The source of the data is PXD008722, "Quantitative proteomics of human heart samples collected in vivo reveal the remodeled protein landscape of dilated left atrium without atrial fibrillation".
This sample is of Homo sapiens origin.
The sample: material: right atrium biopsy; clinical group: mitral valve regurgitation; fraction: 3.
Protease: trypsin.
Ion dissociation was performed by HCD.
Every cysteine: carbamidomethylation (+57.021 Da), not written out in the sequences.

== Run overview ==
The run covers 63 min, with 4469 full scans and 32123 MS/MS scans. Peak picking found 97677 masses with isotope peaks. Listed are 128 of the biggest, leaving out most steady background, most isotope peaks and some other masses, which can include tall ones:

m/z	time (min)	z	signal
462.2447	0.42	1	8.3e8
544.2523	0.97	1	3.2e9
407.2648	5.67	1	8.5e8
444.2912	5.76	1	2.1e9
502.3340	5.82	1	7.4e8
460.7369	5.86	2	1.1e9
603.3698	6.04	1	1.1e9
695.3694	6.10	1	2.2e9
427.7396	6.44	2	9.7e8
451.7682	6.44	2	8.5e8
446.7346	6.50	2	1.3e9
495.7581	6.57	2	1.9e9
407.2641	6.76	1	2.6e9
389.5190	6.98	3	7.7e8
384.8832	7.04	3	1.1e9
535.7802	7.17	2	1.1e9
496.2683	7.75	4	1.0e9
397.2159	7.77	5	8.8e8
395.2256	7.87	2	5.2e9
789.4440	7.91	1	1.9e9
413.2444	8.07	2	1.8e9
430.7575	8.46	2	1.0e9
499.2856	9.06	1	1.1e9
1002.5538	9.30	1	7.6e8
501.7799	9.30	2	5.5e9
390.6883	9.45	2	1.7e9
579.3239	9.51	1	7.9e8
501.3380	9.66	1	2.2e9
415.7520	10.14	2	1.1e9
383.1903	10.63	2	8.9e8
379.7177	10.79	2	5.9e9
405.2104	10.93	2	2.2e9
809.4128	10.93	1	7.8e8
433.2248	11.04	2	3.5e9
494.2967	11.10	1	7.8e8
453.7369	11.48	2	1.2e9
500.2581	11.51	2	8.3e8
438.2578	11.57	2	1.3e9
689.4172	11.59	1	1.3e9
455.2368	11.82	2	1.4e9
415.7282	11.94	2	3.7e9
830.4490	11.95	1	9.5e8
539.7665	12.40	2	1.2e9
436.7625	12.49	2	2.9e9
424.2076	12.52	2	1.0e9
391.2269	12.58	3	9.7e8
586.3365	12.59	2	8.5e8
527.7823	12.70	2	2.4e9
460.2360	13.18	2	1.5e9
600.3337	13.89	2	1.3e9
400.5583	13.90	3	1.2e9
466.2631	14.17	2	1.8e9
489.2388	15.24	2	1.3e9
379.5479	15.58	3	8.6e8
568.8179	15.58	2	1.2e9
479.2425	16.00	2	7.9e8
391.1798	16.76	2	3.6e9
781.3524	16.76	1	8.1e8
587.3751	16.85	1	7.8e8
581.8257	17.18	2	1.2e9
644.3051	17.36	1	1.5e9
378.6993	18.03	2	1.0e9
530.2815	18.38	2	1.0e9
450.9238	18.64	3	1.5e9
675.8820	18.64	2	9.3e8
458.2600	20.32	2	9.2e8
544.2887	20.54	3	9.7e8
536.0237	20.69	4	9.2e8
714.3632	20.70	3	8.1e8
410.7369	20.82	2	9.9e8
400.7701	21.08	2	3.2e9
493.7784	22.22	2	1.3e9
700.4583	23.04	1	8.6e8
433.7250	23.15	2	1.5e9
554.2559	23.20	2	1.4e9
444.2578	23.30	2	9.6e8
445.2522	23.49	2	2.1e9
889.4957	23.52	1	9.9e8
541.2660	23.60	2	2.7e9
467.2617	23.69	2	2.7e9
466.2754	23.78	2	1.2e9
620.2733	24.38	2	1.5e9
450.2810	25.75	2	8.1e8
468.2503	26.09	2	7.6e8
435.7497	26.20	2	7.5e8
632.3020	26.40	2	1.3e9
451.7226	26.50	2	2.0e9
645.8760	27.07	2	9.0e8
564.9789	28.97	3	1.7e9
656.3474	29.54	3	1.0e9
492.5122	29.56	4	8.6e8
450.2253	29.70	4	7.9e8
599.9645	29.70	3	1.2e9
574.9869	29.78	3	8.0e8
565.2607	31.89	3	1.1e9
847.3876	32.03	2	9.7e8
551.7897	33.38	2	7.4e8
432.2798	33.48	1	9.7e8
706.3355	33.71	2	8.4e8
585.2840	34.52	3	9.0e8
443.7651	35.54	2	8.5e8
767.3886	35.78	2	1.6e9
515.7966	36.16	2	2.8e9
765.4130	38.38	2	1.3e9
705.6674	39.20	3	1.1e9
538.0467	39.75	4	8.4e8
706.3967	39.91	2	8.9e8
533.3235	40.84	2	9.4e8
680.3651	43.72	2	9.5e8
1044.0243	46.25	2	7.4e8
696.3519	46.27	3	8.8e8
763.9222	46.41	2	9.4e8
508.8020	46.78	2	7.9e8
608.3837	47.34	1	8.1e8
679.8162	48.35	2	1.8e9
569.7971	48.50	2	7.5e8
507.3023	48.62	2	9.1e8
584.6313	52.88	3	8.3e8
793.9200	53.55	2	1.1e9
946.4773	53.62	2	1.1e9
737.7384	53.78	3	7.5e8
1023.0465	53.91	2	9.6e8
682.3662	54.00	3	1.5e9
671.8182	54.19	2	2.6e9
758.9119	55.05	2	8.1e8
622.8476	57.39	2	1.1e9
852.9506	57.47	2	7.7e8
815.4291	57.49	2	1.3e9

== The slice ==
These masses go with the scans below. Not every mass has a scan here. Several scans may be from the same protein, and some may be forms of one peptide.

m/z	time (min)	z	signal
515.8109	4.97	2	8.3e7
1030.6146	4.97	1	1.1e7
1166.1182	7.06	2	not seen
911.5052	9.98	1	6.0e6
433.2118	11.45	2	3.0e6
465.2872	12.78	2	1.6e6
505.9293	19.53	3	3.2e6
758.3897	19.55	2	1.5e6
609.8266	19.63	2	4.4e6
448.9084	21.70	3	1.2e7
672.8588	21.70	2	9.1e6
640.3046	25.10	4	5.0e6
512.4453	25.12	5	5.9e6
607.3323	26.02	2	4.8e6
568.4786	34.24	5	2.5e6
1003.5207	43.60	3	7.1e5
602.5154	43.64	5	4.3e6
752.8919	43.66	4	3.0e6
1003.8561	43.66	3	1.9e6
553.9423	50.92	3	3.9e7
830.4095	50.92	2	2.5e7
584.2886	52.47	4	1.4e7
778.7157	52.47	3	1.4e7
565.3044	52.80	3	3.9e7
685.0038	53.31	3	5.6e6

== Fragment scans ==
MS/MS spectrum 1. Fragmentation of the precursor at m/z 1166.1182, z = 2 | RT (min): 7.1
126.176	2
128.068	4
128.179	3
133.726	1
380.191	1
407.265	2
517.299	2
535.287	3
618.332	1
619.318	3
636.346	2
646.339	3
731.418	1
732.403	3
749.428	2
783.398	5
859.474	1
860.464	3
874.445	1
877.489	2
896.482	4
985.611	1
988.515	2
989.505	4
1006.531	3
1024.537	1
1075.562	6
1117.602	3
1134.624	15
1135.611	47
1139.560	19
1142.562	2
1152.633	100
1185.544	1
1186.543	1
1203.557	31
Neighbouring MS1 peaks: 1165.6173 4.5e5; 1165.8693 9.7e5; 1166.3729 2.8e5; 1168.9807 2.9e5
Fragment annotation: nothing assigned
Match: none found

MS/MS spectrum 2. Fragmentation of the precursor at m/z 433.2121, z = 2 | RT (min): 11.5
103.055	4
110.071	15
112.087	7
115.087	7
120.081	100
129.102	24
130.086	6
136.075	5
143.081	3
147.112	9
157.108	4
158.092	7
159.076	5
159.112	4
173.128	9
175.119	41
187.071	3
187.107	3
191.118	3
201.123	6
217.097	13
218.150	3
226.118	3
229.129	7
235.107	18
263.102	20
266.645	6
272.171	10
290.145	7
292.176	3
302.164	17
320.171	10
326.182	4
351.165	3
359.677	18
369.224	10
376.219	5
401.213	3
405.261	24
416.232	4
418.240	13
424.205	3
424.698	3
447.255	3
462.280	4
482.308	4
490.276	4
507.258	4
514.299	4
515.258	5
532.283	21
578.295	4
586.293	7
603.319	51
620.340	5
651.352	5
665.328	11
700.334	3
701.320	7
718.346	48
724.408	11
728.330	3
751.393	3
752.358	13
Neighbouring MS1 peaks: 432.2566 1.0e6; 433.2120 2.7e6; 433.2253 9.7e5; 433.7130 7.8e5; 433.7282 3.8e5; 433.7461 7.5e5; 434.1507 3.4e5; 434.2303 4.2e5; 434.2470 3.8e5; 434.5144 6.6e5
Fragment annotation:
- 175.119: y1
- 290.145: y2
- 418.240: y3
- 532.283: y4
- 266.645: y4++
- 603.319: y5
- 302.164: y5++
- 718.346: y6
- 359.677: y6++
- 263.102: b2
- 157.108: y1-H2O
- 158.092: y1-NH3
- 401.213: y3-NH3
- 515.258: y4-NH3
- 586.293: y5-NH3
- 700.334: y6-H2O
- 701.320: y6-NH3
- 351.165: y6-NH3++
- 235.107: a2
- 424.205: p-H2O++
- 424.698: p-NH3++
- 159.076: internal-DA-CO
- 187.071: internal-DA
- 112.087: imm. R-NH3
- 120.081: imm. F
Match: FDANKDR (99%)
Source protein: Glucose-6-phosphate isomerase (GPI, P06744)

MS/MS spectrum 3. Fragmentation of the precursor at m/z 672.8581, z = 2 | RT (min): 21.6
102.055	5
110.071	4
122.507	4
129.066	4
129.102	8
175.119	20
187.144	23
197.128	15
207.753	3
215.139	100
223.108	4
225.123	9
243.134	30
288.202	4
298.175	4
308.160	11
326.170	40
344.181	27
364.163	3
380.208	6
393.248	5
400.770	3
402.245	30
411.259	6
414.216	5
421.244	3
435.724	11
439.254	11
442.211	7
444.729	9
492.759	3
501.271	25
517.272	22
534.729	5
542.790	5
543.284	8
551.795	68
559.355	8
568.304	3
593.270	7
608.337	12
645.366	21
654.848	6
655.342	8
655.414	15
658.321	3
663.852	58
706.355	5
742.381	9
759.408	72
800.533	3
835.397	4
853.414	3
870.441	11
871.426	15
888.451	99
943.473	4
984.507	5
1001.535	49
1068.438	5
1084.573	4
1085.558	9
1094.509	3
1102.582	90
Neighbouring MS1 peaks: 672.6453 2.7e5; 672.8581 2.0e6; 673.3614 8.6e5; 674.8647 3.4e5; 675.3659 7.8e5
Fragment annotation:
- 175.119: y1
- 288.202: y2
- 402.245: y3
- 517.272: y4
- 645.366: y5
- 759.408: y6
- 380.208: y6++
- 888.451: y7
- 444.729: y7++
- 1001.535: y8
- 501.271: y8++
- 1102.582: y9
- 551.795: y9++
- 608.337: y10++
- 243.134: b2
- 344.181: b3
- 943.473: b8
- 742.381: y6-NH3
- 870.441: y7-H2O
- 871.426: y7-NH3
- 435.724: y7-H2O++
- 984.507: y8-NH3
- 492.759: y8-NH3++
- 1084.573: y9-H2O
- 1085.558: y9-NH3
- 542.790: y9-H2O++
- 543.284: y9-NH3++
- 225.123: b2-H2O
- 326.170: b3-H2O
- 439.254: b4-H2O
- 102.055: a1
- 215.139: a2
- 663.852: p-H2O++
Match: EITLENKDNIR (99%)
Source protein: Ubiquitin-like-conjugating enzyme ATG3 (ATG3, Q9NT62)

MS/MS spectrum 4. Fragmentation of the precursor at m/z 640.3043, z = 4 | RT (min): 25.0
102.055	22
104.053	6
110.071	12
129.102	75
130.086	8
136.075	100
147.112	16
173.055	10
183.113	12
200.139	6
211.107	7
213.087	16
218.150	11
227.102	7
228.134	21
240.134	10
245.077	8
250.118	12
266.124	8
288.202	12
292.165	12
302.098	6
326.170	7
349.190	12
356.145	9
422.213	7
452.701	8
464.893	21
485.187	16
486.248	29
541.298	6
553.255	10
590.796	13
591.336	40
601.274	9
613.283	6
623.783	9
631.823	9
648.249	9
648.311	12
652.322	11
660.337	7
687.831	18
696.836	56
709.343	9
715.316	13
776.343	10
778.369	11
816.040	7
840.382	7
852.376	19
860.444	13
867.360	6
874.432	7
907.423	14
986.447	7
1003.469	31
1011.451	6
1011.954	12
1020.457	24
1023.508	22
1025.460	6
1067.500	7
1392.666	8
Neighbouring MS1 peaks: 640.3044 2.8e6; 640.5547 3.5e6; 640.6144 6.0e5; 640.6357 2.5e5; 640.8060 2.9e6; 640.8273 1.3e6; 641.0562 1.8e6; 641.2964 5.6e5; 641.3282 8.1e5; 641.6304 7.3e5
Fragment annotation:
- 147.112: y1
- 218.150: y2
- 349.190: y3
- 486.248: y4
- 601.274: y5
- 715.316: y6
- 852.376: y7
- 1067.500: y9
- 590.796: y10++
- 648.311: y11++
- 1392.666: y12
- 696.836: y12++
- 464.893: y12+++
- 778.369: y13++
- 1020.457: y17++
- 228.134: b2
- 874.432: b7
- 1003.469: b8
- 129.102: y1-H2O
- 130.086: y1-NH3
- 687.831: y12-H2O++
- 1011.451: y17-H2O++
- 211.107: b2-NH3
- 986.447: b8-NH3
- 623.783: b10-NH3++
- 200.139: a2
- 213.087: internal-PD
- 227.102: internal-PE
- 292.165: internal-YK
- 326.170: internal-PDL
- 356.145: internal-PEE
- 485.187: internal-PEEE
- 541.298: internal-PDLSK
- 648.249: internal-PEEEY
- 102.055: imm. E
- 104.053: imm. M
- 110.071: imm. H
- 136.075: imm. Y
- 1011.954: y17-H2O++ 13C
Match: LNYKPEEEYPDLSKHNN[Deamidated]HMAK (95%)
Source protein: Creatine kinase M-type (CKM, P06732)

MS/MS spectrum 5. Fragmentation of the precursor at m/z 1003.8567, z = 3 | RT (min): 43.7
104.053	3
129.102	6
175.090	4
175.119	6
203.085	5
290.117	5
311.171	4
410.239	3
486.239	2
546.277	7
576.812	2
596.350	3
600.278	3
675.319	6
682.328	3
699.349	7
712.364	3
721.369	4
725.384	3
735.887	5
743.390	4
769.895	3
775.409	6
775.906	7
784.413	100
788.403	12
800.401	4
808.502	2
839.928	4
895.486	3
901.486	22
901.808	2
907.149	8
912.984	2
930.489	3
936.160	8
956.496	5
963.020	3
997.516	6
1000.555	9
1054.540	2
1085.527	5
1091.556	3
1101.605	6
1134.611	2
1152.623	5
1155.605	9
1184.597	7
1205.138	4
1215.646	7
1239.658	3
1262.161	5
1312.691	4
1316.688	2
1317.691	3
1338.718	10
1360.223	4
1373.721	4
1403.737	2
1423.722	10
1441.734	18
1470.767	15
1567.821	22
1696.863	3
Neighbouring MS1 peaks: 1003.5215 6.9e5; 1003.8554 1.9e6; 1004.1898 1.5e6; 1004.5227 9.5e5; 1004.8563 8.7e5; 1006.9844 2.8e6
Fragment annotation:
- 175.119: y1
- 546.277: y4
- 675.319: y5
- 788.403: y6
- 901.486: y7
- 1000.555: y8
- 1101.605: y9
- 1215.646: y10
- 1316.688: y11
- 1373.721: y12
- 1470.767: y13
- 735.887: y13++
- 1567.821: y14
- 784.413: y14++
- 1696.863: y15
- 912.984: y16++
- 1091.556: y19++
- 1155.605: y20++
- 1205.138: y21++
- 1262.161: y22++
- 1360.223: y24++
- 907.149: y24+++
- 1403.737: y25++
- 936.160: y25+++
- 203.085: b2
- 290.117: b3
- 486.239: b5
- 600.278: b6
- 699.349: b7
- 1085.527: b10
- 1184.597: b11
- 1312.691: b12
- 1441.734: b13
- 721.369: b13++
- 769.895: b14++
- 1054.540: b20++
- 775.409: y14-H2O++
- 775.906: y14-NH3++
- 839.928: y15-H2O++
- 682.328: b7-NH3
- 1423.722: b13-H2O
- 712.364: b13-H2O++
- 175.090: a2
- 997.516: p-H2O+++
- 311.171: internal-PVN
- 410.239: internal-PVNV
- 104.053: imm. M
- 1317.691: y11 13C
Match: MASPVNVKEEVKEPPGTNTVILEYAHR selected as M+1 (99%)
Source protein: Small membrane A-kinase anchor protein (C2orf88, Q9BSF0)

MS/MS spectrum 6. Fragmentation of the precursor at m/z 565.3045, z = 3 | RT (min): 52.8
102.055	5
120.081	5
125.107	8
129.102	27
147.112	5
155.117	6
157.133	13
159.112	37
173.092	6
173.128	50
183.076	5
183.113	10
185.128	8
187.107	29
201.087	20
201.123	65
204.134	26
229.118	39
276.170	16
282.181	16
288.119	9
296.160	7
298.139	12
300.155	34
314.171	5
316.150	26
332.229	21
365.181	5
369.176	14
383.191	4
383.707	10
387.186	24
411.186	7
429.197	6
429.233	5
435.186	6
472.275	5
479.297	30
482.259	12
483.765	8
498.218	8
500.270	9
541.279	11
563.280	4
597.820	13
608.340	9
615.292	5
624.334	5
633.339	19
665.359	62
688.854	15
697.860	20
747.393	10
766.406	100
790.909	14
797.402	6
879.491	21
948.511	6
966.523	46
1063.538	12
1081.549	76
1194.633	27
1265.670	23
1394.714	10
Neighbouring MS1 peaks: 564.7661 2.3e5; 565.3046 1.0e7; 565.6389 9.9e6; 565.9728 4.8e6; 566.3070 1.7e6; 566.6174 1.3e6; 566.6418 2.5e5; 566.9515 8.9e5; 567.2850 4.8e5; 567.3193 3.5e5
Fragment annotation:
- 147.112: y1
- 204.134: y2
- 332.229: y3
- 479.297: y4
- 608.340: y5
- 665.359: y6
- 766.406: y7
- 383.707: y7++
- 879.491: y8
- 966.523: y9
- 483.765: y9++
- 1081.549: y10
- 541.279: y10++
- 1194.633: y11
- 597.820: y11++
- 1265.670: y12
- 633.339: y12++
- 1394.714: y13
- 697.860: y13++
- 747.393: y14++
- 790.909: y15++
- 201.123: b2
- 429.233: b4
- 500.270: b5
- 129.102: y1-H2O
- 187.107: y2-NH3
- 296.160: y5-NH3++
- 948.511: y9-H2O
- 1063.538: y10-H2O
- 624.334: y12-H2O++
- 688.854: y13-H2O++
- 183.113: b2-H2O
- 282.181: b3-H2O
- 482.259: b5-H2O
- 797.402: b8-H2O
- 173.128: a2
- 472.275: a5
- 157.133: internal-AL-CO
- 173.092: internal-EA-CO
- 183.076: internal-EA-H2O
- 185.128: internal-AL
- 201.087: internal-EA
- 229.118: internal-VE
- 276.170: internal-FK
- 288.119: internal-TGE
- 298.139: internal-SVE-H2O
- 300.155: internal-VEA
- 314.171: internal-EAL
- 316.150: internal-SVE
- 387.186: internal-SVEA
- 429.197: internal-EALN[Deamidated]
- 435.186: internal-TGEF
- 102.055: imm. E
- 120.081: imm. F
Match: LSVEALN[Deamidated]SLTGEFKGK (99%)
Source protein: Creatine kinase M-type (CKM, P06732)

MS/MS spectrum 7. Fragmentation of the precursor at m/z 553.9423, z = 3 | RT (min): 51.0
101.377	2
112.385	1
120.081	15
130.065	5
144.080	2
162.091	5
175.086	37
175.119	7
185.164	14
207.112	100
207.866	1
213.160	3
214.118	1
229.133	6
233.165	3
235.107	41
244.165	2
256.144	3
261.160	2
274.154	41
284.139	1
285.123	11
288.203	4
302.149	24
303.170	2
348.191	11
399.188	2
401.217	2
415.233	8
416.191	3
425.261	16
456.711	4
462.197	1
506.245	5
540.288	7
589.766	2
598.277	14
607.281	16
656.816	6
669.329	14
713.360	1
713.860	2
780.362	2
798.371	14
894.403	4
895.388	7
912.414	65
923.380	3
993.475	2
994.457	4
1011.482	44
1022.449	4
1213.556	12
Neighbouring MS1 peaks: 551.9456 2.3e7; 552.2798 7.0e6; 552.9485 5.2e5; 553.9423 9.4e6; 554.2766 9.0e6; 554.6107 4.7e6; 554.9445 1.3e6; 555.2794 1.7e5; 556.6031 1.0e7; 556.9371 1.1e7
Fragment annotation:
- 175.119: y1
- 288.203: y2
- 425.261: y3
- 540.288: y4
- 669.329: y5
- 798.371: y6
- 912.414: y7
- 456.711: y7++
- 1011.482: y8
- 506.245: y8++
- 1213.556: y9
- 607.281: y9++
- 656.816: y10++
- 713.360: y11++
- 235.107: b2
- 348.191: b3
- 780.362: y6-H2O
- 894.403: y7-H2O
- 895.388: y7-NH3
- 993.475: y8-H2O
- 994.457: y8-NH3
- 598.277: y9-H2O++
- 207.112: a2
- 185.164: internal-LV-CO
- 213.160: internal-LV
- 214.118: internal-VN
- 233.165: internal-FL-CO
- 261.160: internal-FL
- 274.154: internal-VW[Oxidation]-CO
- 302.149: internal-VW[Oxidation]
- 401.217: internal-VW[Oxidation]V
- 415.233: internal-LVW[Oxidation]
- 416.191: internal-W[Oxidation]VN
- 120.081: imm. F
- 713.860: y11++ 13C
Match: SFLVW[Oxidation]VNEEDHLR (90%)
Source protein: Creatine kinase M-type (CKM, P06732)

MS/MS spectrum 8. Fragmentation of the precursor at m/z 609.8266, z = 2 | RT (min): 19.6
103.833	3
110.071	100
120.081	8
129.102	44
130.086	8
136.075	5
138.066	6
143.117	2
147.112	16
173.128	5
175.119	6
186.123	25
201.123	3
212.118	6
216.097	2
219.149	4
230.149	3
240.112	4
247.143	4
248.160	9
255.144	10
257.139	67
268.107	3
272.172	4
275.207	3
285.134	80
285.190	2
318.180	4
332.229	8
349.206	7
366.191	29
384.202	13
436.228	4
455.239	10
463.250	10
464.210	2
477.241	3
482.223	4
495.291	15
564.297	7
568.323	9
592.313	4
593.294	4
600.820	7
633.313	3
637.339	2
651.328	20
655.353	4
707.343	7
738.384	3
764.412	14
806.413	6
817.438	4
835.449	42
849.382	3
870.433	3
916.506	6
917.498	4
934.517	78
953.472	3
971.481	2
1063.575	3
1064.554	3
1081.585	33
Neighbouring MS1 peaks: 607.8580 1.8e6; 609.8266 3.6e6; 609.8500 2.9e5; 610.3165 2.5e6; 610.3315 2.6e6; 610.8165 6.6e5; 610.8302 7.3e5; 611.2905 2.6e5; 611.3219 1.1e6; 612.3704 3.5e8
Fragment annotation:
- 147.112: y1
- 248.160: y2
- 349.206: y3
- 463.250: y4
- 564.297: y5
- 651.328: y6
- 764.412: y7
- 835.449: y8
- 934.517: y9
- 1081.585: y10
- 285.134: b2
- 384.202: b3
- 455.239: b4
- 568.323: b5
- 655.353: b6
- 129.102: y1-H2O
- 130.086: y1-NH3
- 230.149: y2-H2O
- 633.313: y6-H2O
- 817.438: y8-H2O
- 916.506: y9-H2O
- 917.498: y9-NH3
- 1063.575: y10-H2O
- 1064.554: y10-NH3
- 366.191: b3-H2O
- 637.339: b6-H2O
- 738.384: b7-H2O
- 953.472: b9-H2O
- 477.241: b9-H2O++
- 257.139: a2
- 600.820: p-H2O++
- 173.128: internal-LS-CO
- 201.123: internal-LS
- 216.097: internal-TN
- 219.149: internal-FV-CO
- 247.143: internal-FV
- 318.180: internal-FVA
- 110.071: imm. H
- 120.081: imm. F
Match: HFVALSTNTTK (99%)
Source protein: Glucose-6-phosphate isomerase (GPI, P06744)

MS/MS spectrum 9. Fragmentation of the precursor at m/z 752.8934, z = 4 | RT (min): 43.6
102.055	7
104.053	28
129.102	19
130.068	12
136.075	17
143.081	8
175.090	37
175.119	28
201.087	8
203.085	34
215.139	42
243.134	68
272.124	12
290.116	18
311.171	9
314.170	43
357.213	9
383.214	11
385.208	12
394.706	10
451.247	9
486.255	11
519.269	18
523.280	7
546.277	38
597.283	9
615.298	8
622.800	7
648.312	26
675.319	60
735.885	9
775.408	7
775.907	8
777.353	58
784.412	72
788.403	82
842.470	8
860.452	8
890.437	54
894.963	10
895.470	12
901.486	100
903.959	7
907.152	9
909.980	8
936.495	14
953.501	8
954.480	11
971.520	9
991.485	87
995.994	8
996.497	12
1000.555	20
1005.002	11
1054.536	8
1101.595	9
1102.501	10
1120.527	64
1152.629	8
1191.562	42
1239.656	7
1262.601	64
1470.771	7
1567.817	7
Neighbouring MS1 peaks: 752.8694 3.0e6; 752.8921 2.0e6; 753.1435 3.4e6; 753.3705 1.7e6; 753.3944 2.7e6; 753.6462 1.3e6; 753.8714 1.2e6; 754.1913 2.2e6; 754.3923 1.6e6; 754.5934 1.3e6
Fragment annotation:
- 175.119: y1
- 383.214: y3
- 546.277: y4
- 675.319: y5
- 788.403: y6
- 394.706: y6++
- 901.486: y7
- 451.247: y7++
- 1000.555: y8
- 1101.595: y9
- 1470.771: y13
- 735.885: y13++
- 1567.817: y14
- 784.412: y14++
- 523.280: y14+++
- 907.152: y24+++
- 203.085: b2
- 290.116: b3
- 954.480: b18++
- 1005.002: b19++
- 1054.536: b20++
- 775.408: y14-H2O++
- 775.907: y14-NH3++
- 953.501: y17-H2O++
- 995.994: b19-H2O++
- 996.497: b19-NH3++
- 175.090: a2
- 215.139: internal-LE-CO
- 243.134: internal-LE
- 311.171: internal-PVN
- 357.213: internal-VKE
- 486.255: internal-VKEE
- 102.055: imm. E
- 104.053: imm. M
- 136.075: imm. Y
Match: MASPVNVKEEVKEPPGTNTVILEYAHR (90%)
Source protein: Small membrane A-kinase anchor protein (C2orf88, Q9BSF0)

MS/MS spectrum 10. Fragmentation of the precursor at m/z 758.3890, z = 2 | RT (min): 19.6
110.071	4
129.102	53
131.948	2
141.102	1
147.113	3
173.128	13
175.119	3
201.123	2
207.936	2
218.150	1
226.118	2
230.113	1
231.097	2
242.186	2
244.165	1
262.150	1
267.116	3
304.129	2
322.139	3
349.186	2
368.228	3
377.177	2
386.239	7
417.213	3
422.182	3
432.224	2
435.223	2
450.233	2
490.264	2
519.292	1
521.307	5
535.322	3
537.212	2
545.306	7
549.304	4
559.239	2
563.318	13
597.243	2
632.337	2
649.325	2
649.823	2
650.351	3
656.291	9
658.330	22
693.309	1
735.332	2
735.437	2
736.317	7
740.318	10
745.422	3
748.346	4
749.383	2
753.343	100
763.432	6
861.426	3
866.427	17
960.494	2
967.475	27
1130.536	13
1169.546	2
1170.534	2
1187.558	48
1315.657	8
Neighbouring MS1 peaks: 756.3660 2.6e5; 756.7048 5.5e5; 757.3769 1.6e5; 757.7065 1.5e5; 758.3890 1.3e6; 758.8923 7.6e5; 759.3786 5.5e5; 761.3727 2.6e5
Fragment annotation:
- 175.119: y1
- 262.150: y2
- 422.182: y3
- 559.239: y4
- 656.291: y5
- 753.343: y6
- 377.177: y6++
- 866.427: y7
- 967.475: y8
- 1130.536: y9
- 1187.558: y10
- 1315.657: y11
- 658.330: y11++
- 201.123: b2
- 386.239: b4
- 549.304: b5
- 650.351: b6
- 763.432: b7
- 735.332: y6-H2O
- 736.317: y6-NH3
- 1169.546: y10-H2O
- 1170.534: y10-NH3
- 649.325: y11-H2O++
- 649.823: y11-NH3++
- 368.228: b4-H2O
- 632.337: b6-H2O
- 745.422: b7-H2O
- 173.128: a2
- 521.307: a5
- 735.437: a7
- 749.383: p-H2O++
- 242.186: internal-IK
- 304.129: internal-GYT-H2O
- 322.139: internal-GYT
- 349.186: internal-KGY
- 435.223: internal-GYTL
- 450.233: internal-KGYT
- 110.071: imm. H
Match: SIKGYTLPPHCSR (99%)
Source protein: Creatine kinase M-type (CKM, P06732)

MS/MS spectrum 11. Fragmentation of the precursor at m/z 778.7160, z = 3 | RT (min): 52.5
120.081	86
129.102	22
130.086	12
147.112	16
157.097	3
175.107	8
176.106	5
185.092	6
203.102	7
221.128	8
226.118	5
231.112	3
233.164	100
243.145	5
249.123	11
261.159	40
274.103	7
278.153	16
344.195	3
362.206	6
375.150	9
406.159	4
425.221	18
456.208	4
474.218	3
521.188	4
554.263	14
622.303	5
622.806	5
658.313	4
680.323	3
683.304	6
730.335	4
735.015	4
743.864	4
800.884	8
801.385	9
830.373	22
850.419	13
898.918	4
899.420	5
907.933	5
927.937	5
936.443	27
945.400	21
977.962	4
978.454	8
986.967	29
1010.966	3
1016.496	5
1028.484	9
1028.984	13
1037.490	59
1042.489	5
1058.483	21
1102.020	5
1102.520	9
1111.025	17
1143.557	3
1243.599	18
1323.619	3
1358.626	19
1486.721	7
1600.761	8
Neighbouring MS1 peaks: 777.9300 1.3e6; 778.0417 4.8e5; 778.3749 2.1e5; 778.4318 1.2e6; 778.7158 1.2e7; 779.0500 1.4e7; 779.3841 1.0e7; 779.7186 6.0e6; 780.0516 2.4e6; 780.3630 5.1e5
Fragment annotation:
- 147.112: y1
- 278.153: y2
- 425.221: y3
- 554.263: y4
- 683.304: y5
- 830.373: y6
- 945.400: y7
- 1058.483: y8
- 1243.599: y10
- 622.303: y10++
- 1358.626: y11
- 1486.721: y12
- 743.864: y12++
- 1600.761: y13
- 800.884: y13++
- 850.419: y14++
- 907.933: y15++
- 936.443: y16++
- 986.967: y17++
- 658.313: y17+++
- 1037.490: y18++
- 1111.025: y19++
- 261.159: b2
- 362.206: b3
- 129.102: y1-H2O
- 130.086: y1-NH3
- 899.420: y15-NH3++
- 927.937: y16-NH3++
- 977.962: y17-H2O++
- 978.454: y17-NH3++
- 1028.484: y18-H2O++
- 1102.020: y19-H2O++
- 1102.520: y19-NH3++
- 243.145: b2-H2O
- 344.195: b3-H2O
- 233.164: a2
- 175.107: internal-TT-CO
- 185.092: internal-TT-H2O
- 203.102: internal-TT
- 221.128: internal-FT-CO
- 231.112: internal-FT-H2O
- 249.123: internal-FT
- 274.103: internal-TGD
- 375.150: internal-TTGD
- 406.159: internal-FEE
- 521.188: internal-DFEE
- 120.081: imm. F
- 622.806: y10++ 13C
- 801.385: y13++ 13C
- 1028.984: y18-H2O++ 13C
Match: IFTTGDVNKDGKLDFEEFMK (99%)
Source protein: Mitochondrial adenyl nucleotide antiporter SLC25A24 (SLC25A24, Q6NUK1)

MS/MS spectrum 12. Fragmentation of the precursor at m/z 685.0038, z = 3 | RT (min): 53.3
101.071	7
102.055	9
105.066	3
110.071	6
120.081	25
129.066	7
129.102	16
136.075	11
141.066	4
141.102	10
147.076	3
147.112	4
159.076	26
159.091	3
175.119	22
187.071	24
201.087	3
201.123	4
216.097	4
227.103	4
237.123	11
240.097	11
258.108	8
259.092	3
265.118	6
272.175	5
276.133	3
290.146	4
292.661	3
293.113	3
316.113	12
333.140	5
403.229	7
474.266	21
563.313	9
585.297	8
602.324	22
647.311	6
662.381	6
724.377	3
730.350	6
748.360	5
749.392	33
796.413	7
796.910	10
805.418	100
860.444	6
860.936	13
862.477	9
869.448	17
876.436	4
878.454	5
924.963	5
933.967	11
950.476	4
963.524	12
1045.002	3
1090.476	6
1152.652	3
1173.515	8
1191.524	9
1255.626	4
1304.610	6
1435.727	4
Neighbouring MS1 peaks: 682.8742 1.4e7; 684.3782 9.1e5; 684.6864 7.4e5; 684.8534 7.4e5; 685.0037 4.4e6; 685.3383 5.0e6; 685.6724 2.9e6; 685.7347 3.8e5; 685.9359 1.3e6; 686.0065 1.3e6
Fragment annotation:
- 175.119: y1
- 290.146: y2
- 403.229: y3
- 474.266: y4
- 602.324: y5
- 749.392: y6
- 862.477: y7
- 963.524: y8
- 1255.626: y10
- 805.418: y13++
- 869.448: y14++
- 933.967: y15++
- 187.071: b2
- 316.113: b3
- 1090.476: b9
- 1191.524: b10
- 1304.610: b11
- 585.297: y5-NH3
- 292.661: y5-H2O++
- 796.413: y13-H2O++
- 796.910: y13-NH3++
- 860.444: y14-H2O++
- 860.936: y14-NH3++
- 924.963: y15-H2O++
- 1173.515: b10-H2O
- 159.076: a2
- 201.087: internal-AE
- 240.097: internal-EQ-H2O
- 258.108: internal-EQ
- 265.118: internal-YE-CO
- 276.133: internal-FQ
- 293.113: internal-YE
- 647.311: internal-PTRYE
- 748.360: internal-PTRYET
- 101.071: imm. Q
- 102.055: imm. E
- 120.081: imm. F
- 136.075: imm. Y
Match: DAEQPTRYETLFQALDR (99%)
Source protein: Mitochondrial adenyl nucleotide antiporter SLC25A24 (SLC25A24, Q6NUK1)

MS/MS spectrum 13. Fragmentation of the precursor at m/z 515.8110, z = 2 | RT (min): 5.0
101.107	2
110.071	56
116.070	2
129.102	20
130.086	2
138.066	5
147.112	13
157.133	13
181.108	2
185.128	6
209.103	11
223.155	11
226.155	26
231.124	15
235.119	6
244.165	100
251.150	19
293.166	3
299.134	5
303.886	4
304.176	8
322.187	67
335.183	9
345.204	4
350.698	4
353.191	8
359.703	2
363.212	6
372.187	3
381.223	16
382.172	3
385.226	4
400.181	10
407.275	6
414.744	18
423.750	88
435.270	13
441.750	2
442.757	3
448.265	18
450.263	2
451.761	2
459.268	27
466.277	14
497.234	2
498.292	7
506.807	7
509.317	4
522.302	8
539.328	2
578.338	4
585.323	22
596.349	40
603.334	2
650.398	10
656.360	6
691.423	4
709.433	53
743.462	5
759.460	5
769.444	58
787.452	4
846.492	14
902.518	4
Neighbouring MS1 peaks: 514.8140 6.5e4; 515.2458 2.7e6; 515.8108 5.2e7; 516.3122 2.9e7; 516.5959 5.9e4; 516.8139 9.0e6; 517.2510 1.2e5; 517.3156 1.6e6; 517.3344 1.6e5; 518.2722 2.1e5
Fragment annotation:
- 147.112: y1
- 244.165: y2
- 381.223: y3
- 509.317: y4
- 596.349: y5
- 709.433: y6
- 846.492: y7
- 423.750: y7++
- 459.268: y8++
- 185.128: b2
- 322.187: b3
- 435.270: b4
- 522.302: b5
- 650.398: b6
- 787.452: b7
- 442.757: b8++
- 129.102: y1-H2O
- 130.086: y1-NH3
- 226.155: y2-H2O
- 363.212: y3-H2O
- 578.338: y5-H2O
- 691.423: y6-H2O
- 414.744: y7-H2O++
- 450.263: y8-H2O++
- 304.176: b3-H2O
- 769.444: b7-H2O
- 385.226: b7-H2O++
- 157.133: a2
- 407.275: a4
- 759.460: a7
- 506.807: p-H2O++
- 181.108: internal-AH-CO
- 209.103: internal-AH
- 223.155: internal-HL-CO
- 235.119: internal-HP
- 251.150: internal-HL
- 335.183: internal-SKH-H2O
- 353.191: internal-SKH
- 466.277: internal-HLSK
- 101.107: imm. K
- 110.071: imm. H
Match: LAHLSKHPK (99%)
Source protein: Creatine kinase M-type (CKM, P06732)

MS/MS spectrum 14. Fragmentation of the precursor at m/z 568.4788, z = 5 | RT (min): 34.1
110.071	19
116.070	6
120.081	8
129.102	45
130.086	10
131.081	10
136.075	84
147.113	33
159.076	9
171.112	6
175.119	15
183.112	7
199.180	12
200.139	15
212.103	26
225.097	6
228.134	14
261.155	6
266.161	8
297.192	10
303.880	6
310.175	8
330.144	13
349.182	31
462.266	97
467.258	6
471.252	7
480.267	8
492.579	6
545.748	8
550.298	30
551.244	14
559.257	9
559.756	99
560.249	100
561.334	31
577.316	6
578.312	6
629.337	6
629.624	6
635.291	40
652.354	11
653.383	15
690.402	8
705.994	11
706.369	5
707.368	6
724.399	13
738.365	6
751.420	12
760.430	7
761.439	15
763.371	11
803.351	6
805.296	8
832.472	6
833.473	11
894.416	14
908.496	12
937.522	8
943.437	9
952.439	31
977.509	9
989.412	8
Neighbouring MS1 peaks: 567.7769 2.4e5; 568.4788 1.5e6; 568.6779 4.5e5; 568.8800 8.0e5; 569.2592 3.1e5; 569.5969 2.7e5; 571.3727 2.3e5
Fragment annotation:
- 175.119: y1
- 349.182: y3
- 462.266: y4
- 561.334: y5
- 724.399: y6
- 266.161: b2
- 545.748: b9++
- 559.257: b15+++
- 952.439: b17++
- 635.291: b17+++
- 707.368: y6-NH3
- 943.437: b17-H2O++
- 110.071: imm. H
- 136.075: imm. Y
Match: HKTDLN[Deamidated]HENLKGGDDLDPNYVLSSR (45%); else HKTDLNHEN[Deamidated]LKGGDDLDPNYVLSSR (40%)
Same sequence; the site is what is uncertain.
Source protein: Creatine kinase M-type (CKM, P06732)

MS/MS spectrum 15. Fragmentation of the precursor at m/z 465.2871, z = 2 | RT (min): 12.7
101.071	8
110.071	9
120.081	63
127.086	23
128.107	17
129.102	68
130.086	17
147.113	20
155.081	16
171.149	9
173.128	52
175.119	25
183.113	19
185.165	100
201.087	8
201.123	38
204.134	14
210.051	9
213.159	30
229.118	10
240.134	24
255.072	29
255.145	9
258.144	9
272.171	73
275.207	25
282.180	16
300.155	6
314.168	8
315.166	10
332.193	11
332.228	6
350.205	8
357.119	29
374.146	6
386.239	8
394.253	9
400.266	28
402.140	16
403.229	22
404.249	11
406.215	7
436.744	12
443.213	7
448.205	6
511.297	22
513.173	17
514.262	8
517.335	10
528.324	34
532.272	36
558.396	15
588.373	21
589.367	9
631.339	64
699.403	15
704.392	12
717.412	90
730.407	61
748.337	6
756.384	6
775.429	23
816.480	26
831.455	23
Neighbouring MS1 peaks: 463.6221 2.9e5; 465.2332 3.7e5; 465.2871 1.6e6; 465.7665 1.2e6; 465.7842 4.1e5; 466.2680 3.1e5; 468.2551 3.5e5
Fragment annotation:
- 147.113: y1
- 275.207: y2
- 404.249: y3
- 517.335: y4
- 588.373: y5
- 717.412: y6
- 816.480: y7
- 213.159: b2
- 129.102: y1-H2O
- 130.086: y1-NH3
- 386.239: y3-H2O
- 699.403: y6-H2O
- 350.205: y6-H2O++
- 185.165: a2
- 300.155: internal-VEA
- 314.168: internal-EAI
- 443.213: internal-EAIE
Match: LVEAIEKK (99%)
Source protein: Phosphatidylinositol 3-kinase regulatory subunit alpha (PIK3R1, P27986)
Likely also present: VTVVEAQGK (2+), giving b2 201.123, y2 204.134, y3 332.193, y4 403.229, y5 532.272, y6 631.339, y7 730.407, y8 831.455

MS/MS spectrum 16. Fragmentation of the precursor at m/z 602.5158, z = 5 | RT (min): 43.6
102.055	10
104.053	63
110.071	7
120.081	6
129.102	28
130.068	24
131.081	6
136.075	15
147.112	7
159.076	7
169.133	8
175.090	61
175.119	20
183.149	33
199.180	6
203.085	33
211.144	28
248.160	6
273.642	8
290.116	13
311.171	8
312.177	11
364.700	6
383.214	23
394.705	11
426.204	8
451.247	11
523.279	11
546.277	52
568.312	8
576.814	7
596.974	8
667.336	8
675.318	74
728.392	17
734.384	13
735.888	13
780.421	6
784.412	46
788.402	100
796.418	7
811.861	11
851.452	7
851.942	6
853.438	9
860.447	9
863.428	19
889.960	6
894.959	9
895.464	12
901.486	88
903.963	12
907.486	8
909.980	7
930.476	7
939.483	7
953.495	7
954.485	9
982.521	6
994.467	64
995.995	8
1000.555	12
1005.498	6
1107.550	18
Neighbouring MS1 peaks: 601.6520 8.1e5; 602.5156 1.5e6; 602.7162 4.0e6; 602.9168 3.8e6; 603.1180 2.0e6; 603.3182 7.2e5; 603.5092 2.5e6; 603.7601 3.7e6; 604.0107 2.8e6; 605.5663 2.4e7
Same neutral mass as scan 9, at another charge and at about the same time. Recurring here: that scan's y6, y6++, y7, y7++, y8, y13++, y14++ and y14+++.
Fragment annotation:
- 175.119: y1
- 312.177: y2
- 383.214: y3
- 546.277: y4
- 273.642: y4++
- 675.318: y5
- 788.402: y6
- 394.705: y6++
- 901.486: y7
- 451.247: y7++
- 1000.555: y8
- 735.888: y13++
- 784.412: y14++
- 523.279: y14+++
- 203.085: b2
- 290.116: b3
- 954.485: b18++
- 995.995: b19-H2O++
- 175.090: a2
- 131.081: internal-AS-CO
- 159.076: internal-AS
- 311.171: internal-PVN
- 102.055: imm. E
- 104.053: imm. M
- 110.071: imm. H
- 136.075: imm. Y
Match: MASPVNVKEEVKEPPGTNTVILEYAHR (99%)
Source protein: Small membrane A-kinase anchor protein (C2orf88, Q9BSF0)

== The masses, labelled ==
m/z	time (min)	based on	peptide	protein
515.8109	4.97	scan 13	LAHLSKHPK	CKM
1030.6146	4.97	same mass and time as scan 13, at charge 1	LAHLSKHPK	CKM
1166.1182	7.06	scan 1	unassigned	-
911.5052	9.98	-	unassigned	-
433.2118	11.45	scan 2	FDANKDR	GPI
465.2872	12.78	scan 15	LVEAIEKK	PIK3R1
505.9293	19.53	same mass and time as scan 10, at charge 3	SIKGYTLPPHCSR	CKM
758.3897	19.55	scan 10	SIKGYTLPPHCSR	CKM
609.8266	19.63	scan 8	HFVALSTNTTK	GPI
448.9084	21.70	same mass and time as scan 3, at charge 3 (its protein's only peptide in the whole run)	EITLENKDNIR	ATG3 (rests on one peptide)
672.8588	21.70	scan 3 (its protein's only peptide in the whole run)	EITLENKDNIR	ATG3 (rests on one peptide)
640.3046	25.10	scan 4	LNYKPEEEYPDLSKHNN[Deamidated]HMAK	CKM
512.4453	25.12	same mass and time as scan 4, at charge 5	LNYKPEEEYPDLSKHNN[Deamidated]HMAK	CKM
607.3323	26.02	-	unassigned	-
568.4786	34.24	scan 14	HKTDLN[Deamidated]HENLKGGDDLDPNYVLSSR (site uncertain)	CKM
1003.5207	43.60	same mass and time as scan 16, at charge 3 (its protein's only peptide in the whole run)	MASPVNVKEEVKEPPGTNTVILEYAHR	C2orf88 (rests on one peptide)
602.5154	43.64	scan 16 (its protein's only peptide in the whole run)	MASPVNVKEEVKEPPGTNTVILEYAHR	C2orf88 (rests on one peptide)
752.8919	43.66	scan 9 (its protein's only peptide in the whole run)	MASPVNVKEEVKEPPGTNTVILEYAHR	C2orf88 (rests on one peptide)
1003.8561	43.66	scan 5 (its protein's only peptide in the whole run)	MASPVNVKEEVKEPPGTNTVILEYAHR selected as M+1	C2orf88 (rests on one peptide)
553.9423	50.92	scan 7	SFLVW[Oxidation]VNEEDHLR	CKM
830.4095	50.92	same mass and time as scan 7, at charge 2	SFLVW[Oxidation]VNEEDHLR	CKM
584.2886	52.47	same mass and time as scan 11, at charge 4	IFTTGDVNKDGKLDFEEFMK	SLC25A24
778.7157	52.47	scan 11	IFTTGDVNKDGKLDFEEFMK	SLC25A24
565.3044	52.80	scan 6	LSVEALN[Deamidated]SLTGEFKGK	CKM
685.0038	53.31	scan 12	DAEQPTRYETLFQALDR	SLC25A24

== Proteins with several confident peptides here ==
- Scans 2 and 8: 2 peptides of Glucose-6-phosphate isomerase (GPI, P06744). These scans cover residues 30-36 and 242-252 of its 558 residues.
- Scans 4, 6, 7, 10, 13 and 14: 6 peptides of Creatine kinase M-type (CKM, P06732). These scans cover residues 12-32, 106-130, 136-148, 157-172, 224-236 and 299-307 of its 381 residues.
- Scans 11 and 12: 2 peptides of Mitochondrial adenyl nucleotide antiporter SLC25A24 (SLC25A24, Q6NUK1). These scans cover residues 17-33 and 63-82 of its 477 residues.